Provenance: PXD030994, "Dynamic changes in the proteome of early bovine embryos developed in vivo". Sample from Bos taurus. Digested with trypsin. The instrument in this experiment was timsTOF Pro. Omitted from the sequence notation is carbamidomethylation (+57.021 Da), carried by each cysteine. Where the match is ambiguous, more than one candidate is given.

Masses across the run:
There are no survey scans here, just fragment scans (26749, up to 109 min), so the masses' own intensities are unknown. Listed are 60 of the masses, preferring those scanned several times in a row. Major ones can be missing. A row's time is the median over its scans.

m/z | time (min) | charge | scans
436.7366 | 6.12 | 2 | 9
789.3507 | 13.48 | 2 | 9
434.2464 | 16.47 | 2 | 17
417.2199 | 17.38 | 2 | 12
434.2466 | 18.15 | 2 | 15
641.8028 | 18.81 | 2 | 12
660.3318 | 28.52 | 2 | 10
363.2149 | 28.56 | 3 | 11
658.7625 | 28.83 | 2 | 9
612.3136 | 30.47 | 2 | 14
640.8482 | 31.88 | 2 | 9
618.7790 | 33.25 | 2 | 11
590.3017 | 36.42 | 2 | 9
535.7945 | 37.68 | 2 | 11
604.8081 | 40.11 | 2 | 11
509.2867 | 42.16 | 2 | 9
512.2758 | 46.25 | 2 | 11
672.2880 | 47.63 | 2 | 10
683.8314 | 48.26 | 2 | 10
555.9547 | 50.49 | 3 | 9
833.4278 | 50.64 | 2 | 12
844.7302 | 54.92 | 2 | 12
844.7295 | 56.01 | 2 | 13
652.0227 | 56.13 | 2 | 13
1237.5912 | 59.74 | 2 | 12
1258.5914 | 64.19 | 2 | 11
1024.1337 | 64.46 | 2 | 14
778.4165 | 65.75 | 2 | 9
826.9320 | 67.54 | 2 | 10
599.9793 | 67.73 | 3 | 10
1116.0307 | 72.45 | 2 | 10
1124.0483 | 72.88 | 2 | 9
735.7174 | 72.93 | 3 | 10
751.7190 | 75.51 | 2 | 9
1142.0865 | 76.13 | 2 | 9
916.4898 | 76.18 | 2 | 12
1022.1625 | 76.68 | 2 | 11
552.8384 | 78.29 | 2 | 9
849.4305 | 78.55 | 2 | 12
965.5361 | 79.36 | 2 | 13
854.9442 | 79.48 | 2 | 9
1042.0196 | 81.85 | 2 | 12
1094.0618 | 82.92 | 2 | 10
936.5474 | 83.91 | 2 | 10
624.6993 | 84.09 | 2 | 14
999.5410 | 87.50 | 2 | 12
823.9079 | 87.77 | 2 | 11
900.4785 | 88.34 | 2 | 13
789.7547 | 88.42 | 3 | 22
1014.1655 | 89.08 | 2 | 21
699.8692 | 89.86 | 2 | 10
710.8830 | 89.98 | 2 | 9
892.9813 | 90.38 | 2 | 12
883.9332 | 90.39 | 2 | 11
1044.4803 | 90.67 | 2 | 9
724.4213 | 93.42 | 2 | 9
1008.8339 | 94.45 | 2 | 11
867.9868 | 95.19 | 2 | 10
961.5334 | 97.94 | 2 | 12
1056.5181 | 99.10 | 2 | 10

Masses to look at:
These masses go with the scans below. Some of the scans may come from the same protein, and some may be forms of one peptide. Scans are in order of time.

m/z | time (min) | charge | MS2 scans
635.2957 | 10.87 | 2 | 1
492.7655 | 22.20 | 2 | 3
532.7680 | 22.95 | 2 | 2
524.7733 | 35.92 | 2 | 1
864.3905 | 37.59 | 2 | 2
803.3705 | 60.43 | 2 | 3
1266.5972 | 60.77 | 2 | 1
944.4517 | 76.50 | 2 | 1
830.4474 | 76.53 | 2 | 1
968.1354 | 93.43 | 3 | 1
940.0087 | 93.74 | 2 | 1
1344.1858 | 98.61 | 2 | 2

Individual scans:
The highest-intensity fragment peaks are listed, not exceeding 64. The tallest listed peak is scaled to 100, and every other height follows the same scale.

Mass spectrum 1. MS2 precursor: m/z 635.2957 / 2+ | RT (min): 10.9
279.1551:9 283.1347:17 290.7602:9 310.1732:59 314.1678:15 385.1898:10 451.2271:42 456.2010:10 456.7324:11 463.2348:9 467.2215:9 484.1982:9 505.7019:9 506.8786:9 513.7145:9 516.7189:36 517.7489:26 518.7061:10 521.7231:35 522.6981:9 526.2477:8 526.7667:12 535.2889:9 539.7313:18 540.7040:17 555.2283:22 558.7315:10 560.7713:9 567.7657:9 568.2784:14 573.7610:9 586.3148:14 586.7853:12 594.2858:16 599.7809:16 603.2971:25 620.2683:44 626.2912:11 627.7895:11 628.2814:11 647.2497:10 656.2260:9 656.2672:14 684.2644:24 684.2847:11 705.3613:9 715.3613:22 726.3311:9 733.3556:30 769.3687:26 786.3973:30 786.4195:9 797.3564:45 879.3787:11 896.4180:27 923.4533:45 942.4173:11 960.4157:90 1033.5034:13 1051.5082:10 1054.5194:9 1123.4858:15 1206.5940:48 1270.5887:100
Best match: AM(ox)QHAEIYYK, 99%
Source protein: Polysaccharide biosynthesis domain containing 1 (PBDC1, F1MV85)
Assigned peaks:
| m/z | ion |
|---|---|
| 310.1732 | y2 |
| 314.1678 | AEI internal |
| 385.1898 | y6-NH3²⁺ |
| 451.2271 | HAEI internal |
| 456.2010 | y3-NH3 |
| 484.1982 | b4 |
| 517.7489 | y8-NH3²⁺ |
| 555.2283 | b5 |
| 586.3148 | y4 |
| 599.7809 | y9²⁺ |
| 603.2971 | p-CH4SO²⁺ |
| 626.2912 | p-H2O²⁺ |
| 684.2847 | b6 |
| 715.3613 | y5 |
| 733.3556 | b7-CH4SO |
| 769.3687 | y6-NH3 |
| 786.3973 | y6 |
| 797.3564 | b7 |
| 896.4180 | b8-CH4SO |
| 923.4533 | y7 |
| 942.4173 | b8-H2O |
| 960.4157 | b8 |
| 1033.5034 | y8-H2O |
| 1051.5082 | y8 |
| 1123.4858 | b9 |

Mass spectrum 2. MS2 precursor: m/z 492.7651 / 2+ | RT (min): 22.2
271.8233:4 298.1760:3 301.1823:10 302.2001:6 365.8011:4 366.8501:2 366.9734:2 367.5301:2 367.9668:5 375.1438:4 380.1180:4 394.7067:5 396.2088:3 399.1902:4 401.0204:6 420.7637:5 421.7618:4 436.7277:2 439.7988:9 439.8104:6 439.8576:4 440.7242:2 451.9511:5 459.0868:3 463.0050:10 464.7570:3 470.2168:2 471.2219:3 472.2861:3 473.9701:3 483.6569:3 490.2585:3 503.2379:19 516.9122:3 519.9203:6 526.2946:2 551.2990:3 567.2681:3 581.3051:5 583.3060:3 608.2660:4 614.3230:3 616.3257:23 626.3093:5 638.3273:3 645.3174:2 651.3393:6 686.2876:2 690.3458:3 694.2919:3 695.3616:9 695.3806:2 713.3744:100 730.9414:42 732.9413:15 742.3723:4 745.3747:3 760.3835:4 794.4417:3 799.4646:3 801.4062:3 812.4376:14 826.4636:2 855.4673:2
Best match: TAVPLSDGPK, 99%
Source protein: Aurora kinase A (AURKA, Q2TA06)
Assigned peaks:
| m/z | ion |
|---|---|
| 301.1823 | y3 |
| 470.2168 | PLSDG internal |
| 503.2379 | y5 |
| 567.2681 | PLSDGP internal |
| 616.3257 | y6 |
| 695.3616 | y7-H2O |
| 713.3744 | y7 |
| 812.4376 | y8 |

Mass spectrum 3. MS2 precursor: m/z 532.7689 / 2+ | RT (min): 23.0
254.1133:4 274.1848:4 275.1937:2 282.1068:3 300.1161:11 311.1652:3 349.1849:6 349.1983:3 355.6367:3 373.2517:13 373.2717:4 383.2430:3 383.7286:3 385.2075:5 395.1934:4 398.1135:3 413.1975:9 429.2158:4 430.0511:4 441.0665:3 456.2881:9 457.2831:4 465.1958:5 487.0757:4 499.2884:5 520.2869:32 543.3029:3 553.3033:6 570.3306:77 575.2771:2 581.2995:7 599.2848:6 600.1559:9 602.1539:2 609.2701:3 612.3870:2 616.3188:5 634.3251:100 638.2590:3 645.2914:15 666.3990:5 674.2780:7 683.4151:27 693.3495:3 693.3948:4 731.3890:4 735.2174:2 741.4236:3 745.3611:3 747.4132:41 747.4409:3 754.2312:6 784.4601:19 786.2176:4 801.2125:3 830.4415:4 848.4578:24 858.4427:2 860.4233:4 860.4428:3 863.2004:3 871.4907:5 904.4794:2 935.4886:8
Best match: ESTLNM(ox)VVR, 99%
Source protein: Serine protease HTRA1 (HTRA1, F1N152)
Assigned peaks:
| m/z | ion |
|---|---|
| 274.1848 | y2 |
| 300.1161 | b3-H2O |
| 373.2517 | y3 |
| 413.1975 | b4-H2O |
| 456.2881 | y4-CH4SO |
| 520.2869 | y4 |
| 570.3306 | y5-CH4SO |
| 634.3251 | y5 |
| 674.2780 | b6-H2O |
| 683.4151 | y6-CH4SO |
| 747.4132 | y6 |
| 784.4601 | y7-CH4SO |
| 830.4415 | y7-H2O |
| 848.4578 | y7 |
| 871.4907 | y8-CH4SO |
| 935.4886 | y8 |

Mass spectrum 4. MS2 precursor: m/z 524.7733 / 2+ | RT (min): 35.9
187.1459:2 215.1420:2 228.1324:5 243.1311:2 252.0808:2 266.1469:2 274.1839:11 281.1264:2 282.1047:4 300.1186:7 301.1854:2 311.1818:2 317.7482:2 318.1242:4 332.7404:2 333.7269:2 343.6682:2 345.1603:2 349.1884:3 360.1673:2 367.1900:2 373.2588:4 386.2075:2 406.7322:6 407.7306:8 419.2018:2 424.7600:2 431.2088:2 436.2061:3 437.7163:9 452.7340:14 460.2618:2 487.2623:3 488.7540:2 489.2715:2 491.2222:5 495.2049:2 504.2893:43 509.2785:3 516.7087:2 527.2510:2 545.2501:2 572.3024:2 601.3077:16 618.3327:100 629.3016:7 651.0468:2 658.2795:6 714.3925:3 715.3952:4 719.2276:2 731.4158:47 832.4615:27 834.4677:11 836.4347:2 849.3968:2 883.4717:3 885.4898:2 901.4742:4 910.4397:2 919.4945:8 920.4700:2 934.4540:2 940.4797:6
Compared with scan 3, the neutral mass is about 15.99 Da lighter. The peaks in common include scan 3's y2. Moved by the same mass: that scan's y4 to 504.2893, y5 to 618.3327, y6 to 731.4158, y7 to 832.4615, y8 to 919.4945.
Best match: ESTLNMVVR, 99%
Source protein: Serine protease HTRA1 (HTRA1, F1N152)
Assigned peaks:
| m/z | ion |
|---|---|
| 228.1324 | LN internal |
| 274.1839 | y2 |
| 300.1186 | b3-H2O |
| 318.1242 | b3 |
| 407.7306 | y7-H2O²⁺ |
| 431.2088 | b4 |
| 487.2623 | y4-NH3 |
| 504.2893 | y4 |
| 545.2501 | b5 |
| 601.3077 | y5-NH3 |
| 618.3327 | y5 |
| 658.2795 | b6-H2O |
| 714.3925 | y6-NH3 |
| 731.4158 | y6 |
| 832.4615 | y7 |
| 901.4742 | y8-H2O |
| 919.4945 | y8 |

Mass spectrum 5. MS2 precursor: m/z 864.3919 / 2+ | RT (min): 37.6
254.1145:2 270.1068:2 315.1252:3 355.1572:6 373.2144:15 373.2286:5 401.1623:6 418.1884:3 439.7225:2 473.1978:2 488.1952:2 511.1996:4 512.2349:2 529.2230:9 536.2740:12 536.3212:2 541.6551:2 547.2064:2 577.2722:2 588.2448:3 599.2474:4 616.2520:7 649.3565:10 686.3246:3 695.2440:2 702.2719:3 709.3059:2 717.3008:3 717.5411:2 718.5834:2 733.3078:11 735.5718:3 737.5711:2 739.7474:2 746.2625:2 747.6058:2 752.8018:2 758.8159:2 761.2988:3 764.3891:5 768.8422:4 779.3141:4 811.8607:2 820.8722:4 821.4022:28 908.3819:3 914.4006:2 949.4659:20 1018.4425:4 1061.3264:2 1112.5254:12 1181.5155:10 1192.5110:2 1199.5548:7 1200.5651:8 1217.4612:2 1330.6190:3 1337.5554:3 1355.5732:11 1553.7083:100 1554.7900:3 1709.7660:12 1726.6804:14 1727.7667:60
Best match: SSPEQSYQGDLYPTR, 99%
Source protein: G-protein coupled receptor family C group 5 member C (GPRC5C, Q2YDG0)
Assigned peaks:
| m/z | ion |
|---|---|
| 254.1145 | b3-H2O |
| 355.1572 | PEQ internal |
| 373.2144 | y3 |
| 401.1623 | b4 |
| 529.2230 | b5 |
| 536.2740 | y4 |
| 616.2520 | b6 |
| 649.3565 | y5 |
| 733.3078 | PEQSYQ internal |
| 761.2988 | b7-H2O |
| 764.3891 | y6 |
| 768.8422 | y13-NH3²⁺ |
| 779.3141 | b7 |
| 811.8607 | y14-H2O²⁺ |
| 820.8722 | y14²⁺ |
| 821.4022 | y7 |
| 949.4659 | y8 |
| 1112.5254 | y9 |
| 1192.5110 | b11 |
| 1199.5548 | y10 |
| 1200.5651 | y10 isotope |
| 1337.5554 | b12-H2O |
| 1355.5732 | b12 |
| 1553.7083 | y13 |
| 1727.7667 | p |

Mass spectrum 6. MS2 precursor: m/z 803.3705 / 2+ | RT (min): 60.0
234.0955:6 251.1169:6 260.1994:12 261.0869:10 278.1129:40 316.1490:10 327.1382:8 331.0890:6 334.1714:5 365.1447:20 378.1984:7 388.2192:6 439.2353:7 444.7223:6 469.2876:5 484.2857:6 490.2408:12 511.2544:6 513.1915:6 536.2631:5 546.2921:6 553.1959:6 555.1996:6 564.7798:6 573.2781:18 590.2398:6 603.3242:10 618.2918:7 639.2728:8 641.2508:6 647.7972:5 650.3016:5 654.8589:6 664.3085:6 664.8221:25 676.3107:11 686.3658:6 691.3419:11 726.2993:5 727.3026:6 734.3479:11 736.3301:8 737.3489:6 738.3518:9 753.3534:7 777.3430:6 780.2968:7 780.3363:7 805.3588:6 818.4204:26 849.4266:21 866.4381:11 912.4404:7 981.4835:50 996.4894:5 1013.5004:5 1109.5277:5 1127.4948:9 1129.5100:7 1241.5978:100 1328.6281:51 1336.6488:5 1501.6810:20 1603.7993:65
Best match: NYSPYYNTIDDLK, 99%
Source protein: Keratin, type I cytoskeletal 9 (KRT9, P35527, Homo sapiens) (or a close relative), a common contaminant
Assigned peaks:
| m/z | ion |
|---|---|
| 260.1994 | y2 |
| 261.0869 | b2-NH3 |
| 278.1129 | b2 |
| 365.1447 | b3 |
| 490.2408 | y4 |
| 603.3242 | y5 |
| 639.2728 | PYYNT internal |
| 664.8221 | y11²⁺ |
| 686.3658 | y6-H2O |
| 737.3489 | y12-H2O²⁺ |
| 818.4204 | y7 |
| 981.4835 | y8 |
| 1241.5978 | y10 |
| 1328.6281 | y11 |

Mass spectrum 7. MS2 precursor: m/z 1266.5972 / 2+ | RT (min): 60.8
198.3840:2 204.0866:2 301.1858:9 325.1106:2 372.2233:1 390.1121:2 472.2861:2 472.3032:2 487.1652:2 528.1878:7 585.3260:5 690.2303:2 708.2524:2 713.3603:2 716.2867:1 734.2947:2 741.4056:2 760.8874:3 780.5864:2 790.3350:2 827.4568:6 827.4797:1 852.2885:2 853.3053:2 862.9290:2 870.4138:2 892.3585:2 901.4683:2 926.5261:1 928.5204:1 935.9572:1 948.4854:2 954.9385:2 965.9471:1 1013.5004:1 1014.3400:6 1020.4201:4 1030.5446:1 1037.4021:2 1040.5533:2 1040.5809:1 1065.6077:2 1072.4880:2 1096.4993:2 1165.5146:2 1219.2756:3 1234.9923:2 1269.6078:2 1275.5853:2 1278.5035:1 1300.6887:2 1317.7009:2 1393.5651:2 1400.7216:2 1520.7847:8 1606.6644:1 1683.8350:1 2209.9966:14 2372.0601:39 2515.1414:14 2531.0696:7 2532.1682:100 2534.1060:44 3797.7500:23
Best match: EEM(ox)SQLTGQNSGDVNVEINVAPGK, 90%
Source protein: Keratin, type I cytoskeletal 9 (KRT9, P35527, Homo sapiens) (or a close relative), a common contaminant
Assigned peaks:
| m/z | ion |
|---|---|
| 301.1858 | y3 |
| 372.2233 | y4 |
| 585.3260 | y6 |
| 716.2867 | b6-H2O |
| 734.2947 | b6 |
| 827.4568 | y8 |
| 892.3585 | b8 |
| 926.5261 | y9 |
| 1020.4201 | b9 |
| 1040.5809 | y10 |
| 1278.5035 | b12 |
| 1393.5651 | b13 |
| 1606.6644 | b15 |
| 2532.1682 | p |

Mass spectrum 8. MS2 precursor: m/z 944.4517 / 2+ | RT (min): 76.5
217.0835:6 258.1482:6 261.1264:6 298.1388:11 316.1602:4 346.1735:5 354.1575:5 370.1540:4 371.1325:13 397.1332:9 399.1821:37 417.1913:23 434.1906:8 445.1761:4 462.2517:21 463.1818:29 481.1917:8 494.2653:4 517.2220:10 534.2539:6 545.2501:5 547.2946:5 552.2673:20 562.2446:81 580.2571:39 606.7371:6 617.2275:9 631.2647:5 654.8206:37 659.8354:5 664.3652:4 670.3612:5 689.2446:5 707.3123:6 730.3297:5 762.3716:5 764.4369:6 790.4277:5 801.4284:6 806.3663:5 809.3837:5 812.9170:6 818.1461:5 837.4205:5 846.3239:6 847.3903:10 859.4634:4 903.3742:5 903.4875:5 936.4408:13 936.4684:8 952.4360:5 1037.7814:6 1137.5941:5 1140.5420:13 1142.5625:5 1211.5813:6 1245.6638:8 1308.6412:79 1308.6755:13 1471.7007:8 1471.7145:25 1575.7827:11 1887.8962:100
Best match: TDVTYPAGFM(ox)DVISIDK, 90%
Source protein: a variant or close relative of Small ribosomal subunit protein eS4 (RPS4, P79103)
Assigned peaks:
| m/z | ion |
|---|---|
| 217.0835 | b2 |
| 298.1388 | b3-H2O |
| 399.1821 | b4-H2O |
| 417.1913 | b4 |
| 462.2517 | y4 |
| 562.2446 | b5-H2O |
| 580.2571 | b5 |
| 654.8206 | y12²⁺ |
| 730.3297 | b7-H2O |
| 936.4684 | y8 |
| 952.4360 | b9 |
| 1140.5420 | y10 |
| 1211.5813 | y11 |
| 1308.6412 | y12 |
| 1471.7145 | y13 |
| 1887.8962 | p |

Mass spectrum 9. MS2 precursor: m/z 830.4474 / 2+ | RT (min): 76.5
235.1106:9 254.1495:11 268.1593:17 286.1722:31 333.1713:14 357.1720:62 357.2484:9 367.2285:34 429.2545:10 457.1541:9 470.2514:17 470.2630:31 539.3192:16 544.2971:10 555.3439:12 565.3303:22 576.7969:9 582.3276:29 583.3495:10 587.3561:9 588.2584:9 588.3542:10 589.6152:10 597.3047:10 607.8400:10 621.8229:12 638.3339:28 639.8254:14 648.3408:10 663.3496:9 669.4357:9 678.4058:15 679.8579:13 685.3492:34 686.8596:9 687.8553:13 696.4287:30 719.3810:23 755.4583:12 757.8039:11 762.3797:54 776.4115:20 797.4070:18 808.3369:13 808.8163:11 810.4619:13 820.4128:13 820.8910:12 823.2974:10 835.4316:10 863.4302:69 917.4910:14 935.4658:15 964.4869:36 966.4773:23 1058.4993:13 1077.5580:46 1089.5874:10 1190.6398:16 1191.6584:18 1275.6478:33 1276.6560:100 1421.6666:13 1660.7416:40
Best match: ELNLILTTGGTGFAPR, 90%
Source protein: Gephyrin (GPHN, A0A3Q1N4F3)
Assigned peaks:
| m/z | ion |
|---|---|
| 357.1720 | b3 |
| 470.2630 | b4 |
| 555.3439 | a5 |
| 565.3303 | b5-H2O |
| 583.3495 | b5 |
| 648.3408 | y6 |
| 678.4058 | b6-H2O |
| 696.4287 | b6 |
| 762.3797 | y8 |
| 863.4302 | y9 |
| 964.4869 | y10 |
| 1077.5580 | y11 |
| 1190.6398 | y12 |

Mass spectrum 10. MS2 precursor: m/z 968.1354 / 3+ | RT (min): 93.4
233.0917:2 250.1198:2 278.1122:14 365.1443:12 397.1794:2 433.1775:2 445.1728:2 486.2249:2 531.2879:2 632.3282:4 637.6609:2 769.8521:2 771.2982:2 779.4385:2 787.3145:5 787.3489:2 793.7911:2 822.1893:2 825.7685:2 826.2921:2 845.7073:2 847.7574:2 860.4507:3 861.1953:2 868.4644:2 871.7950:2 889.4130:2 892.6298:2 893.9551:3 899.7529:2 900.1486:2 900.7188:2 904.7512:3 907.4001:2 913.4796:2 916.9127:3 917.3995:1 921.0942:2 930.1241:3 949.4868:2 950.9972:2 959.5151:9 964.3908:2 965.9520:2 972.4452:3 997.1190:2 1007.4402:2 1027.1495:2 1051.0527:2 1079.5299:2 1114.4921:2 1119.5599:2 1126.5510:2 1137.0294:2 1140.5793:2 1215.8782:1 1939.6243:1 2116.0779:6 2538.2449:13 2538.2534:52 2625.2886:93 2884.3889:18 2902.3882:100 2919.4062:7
Compared with scan 6, the neutral mass is about 1296.66 Da heavier. Recurring here: that scan's b2 and b3. Shifted by that mass: that scan's y10 to 2538.2534 (y22 here), y11 to 2625.2886 (y23 here).
Best match: NYSPYYNTIDDLKDQIVDLTVGNNK, 90%
Source protein: Keratin, type I cytoskeletal 9 (KRT9, P35527, Homo sapiens) (or a close relative), a common contaminant
Assigned peaks:
| m/z | ion |
|---|---|
| 250.1198 | a2 |
| 278.1122 | b2 |
| 365.1443 | b3 |
| 445.1728 | b4-NH3 |
| 531.2879 | y5 |
| 632.3282 | y6 |
| 771.2982 | b6-NH3 |
| 860.4507 | y8 |
| 893.9551 | y16²⁺ |
| 907.4001 | b15-NH3²⁺ |
| 930.1241 | y24³⁺ |
| 959.5151 | y9 |
| 972.4452 | b16²⁺ |
| 2538.2534 | y22 |
| 2625.2886 | y23 |
| 2902.3882 | p |

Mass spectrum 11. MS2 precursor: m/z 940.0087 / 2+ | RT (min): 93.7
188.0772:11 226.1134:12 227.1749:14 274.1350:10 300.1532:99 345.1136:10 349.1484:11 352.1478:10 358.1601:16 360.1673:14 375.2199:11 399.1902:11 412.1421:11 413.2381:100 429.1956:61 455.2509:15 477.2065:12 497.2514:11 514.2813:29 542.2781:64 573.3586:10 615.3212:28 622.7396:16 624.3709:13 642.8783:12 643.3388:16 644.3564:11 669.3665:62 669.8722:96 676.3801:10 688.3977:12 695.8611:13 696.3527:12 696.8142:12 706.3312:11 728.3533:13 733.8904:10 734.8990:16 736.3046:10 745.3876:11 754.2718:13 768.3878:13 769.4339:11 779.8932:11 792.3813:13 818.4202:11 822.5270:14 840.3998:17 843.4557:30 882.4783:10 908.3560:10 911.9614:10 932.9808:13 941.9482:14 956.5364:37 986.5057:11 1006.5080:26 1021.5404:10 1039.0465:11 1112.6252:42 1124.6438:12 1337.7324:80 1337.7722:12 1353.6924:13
Best match: DALLEPGAGVLSIYYLGK, 90%
Source protein: MPN domain-containing protein (MPND, F1MYW5)
Assigned peaks:
| m/z | ion |
|---|---|
| 227.1749 | LL internal |
| 300.1532 | b3 |
| 413.2381 | b4 |
| 514.2813 | a5 |
| 542.2781 | b5 |
| 643.3388 | y5 |
| 669.3665 | y13²⁺ |
| 669.8722 | y13²⁺ isotope |
| 696.3527 | b7 |
| 733.8904 | y14²⁺ |
| 843.4557 | y7 |
| 956.5364 | y8 |
| 1112.6252 | y10 |
| 1337.7324 | y13 |

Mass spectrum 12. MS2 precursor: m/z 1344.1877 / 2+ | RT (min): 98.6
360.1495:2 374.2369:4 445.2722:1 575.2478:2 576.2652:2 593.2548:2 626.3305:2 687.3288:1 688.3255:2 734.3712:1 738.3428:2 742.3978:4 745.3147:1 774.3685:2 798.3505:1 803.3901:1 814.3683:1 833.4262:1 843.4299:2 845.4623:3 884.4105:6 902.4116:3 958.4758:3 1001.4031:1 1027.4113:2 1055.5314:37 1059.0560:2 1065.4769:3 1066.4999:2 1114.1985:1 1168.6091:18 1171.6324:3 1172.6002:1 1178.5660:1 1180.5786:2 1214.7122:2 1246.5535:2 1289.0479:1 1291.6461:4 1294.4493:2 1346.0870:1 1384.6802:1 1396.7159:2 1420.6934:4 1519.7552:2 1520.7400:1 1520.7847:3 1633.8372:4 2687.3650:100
Best match: DFPDVLSGAYIIEVIPDTPAEAGGLK, 99%
Source protein: Serine protease HTRA1 (HTRA1, F1N152)
Assigned peaks:
| m/z | ion |
|---|---|
| 360.1495 | b3 |
| 374.2369 | y4 |
| 445.2722 | y5 |
| 687.3288 | b6 |
| 742.3978 | y8 |
| 774.3685 | b7 |
| 884.4105 | b9-H2O |
| 902.4116 | b9 |
| 958.4758 | y10 |
| 1055.5314 | y11 |
| 1065.4769 | b10 |
| 1168.6091 | y12 |
| 1178.5660 | b11 |
| 1291.6461 | b12 |
| 1396.7159 | y14 |
| 1420.6934 | b13 |
| 1519.7552 | b14 |
| 2687.3650 | p |

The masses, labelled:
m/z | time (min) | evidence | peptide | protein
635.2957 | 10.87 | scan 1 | AM(ox)QHAEIYYK | PBDC1
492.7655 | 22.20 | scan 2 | TAVPLSDGPK | AURKA
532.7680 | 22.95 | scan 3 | ESTLNM(ox)VVR | HTRA1
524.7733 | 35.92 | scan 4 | ESTLNMVVR | HTRA1
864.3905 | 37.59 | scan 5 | SSPEQSYQGDLYPTR | GPRC5C
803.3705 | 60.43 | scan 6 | NYSPYYNTIDDLK | KRT9 of Homo sapiens (or a close relative), a contaminant
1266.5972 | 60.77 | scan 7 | EEM(ox)SQLTGQNSGDVNVEINVAPGK | KRT9 of Homo sapiens (or a close relative), a contaminant
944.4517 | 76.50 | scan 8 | TDVTYPAGFM(ox)DVISIDK | a variant or close relative of RPS4
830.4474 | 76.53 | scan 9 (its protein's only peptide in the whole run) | ELNLILTTGGTGFAPR | GPHN (rests on one peptide)
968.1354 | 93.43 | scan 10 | NYSPYYNTIDDLKDQIVDLTVGNNK | KRT9 of Homo sapiens (or a close relative), a contaminant
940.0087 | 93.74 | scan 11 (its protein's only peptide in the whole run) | DALLEPGAGVLSIYYLGK | MPND (rests on one peptide)
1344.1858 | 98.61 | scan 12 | DFPDVLSGAYIIEVIPDTPAEAGGLK | HTRA1

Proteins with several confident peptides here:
- Scans 3, 4 and 12: 2 peptides of Serine protease HTRA1 (HTRA1, F1N152). These scans cover residues 411-436 and 462-470 of its 487 residues.
- Scans 6, 7 and 10: 3 peptides of Keratin, type I cytoskeletal 9 (KRT9, P35527, Homo sapiens), a common contaminant. These scans cover residues 200-224 and 294-317 of its 623 residues.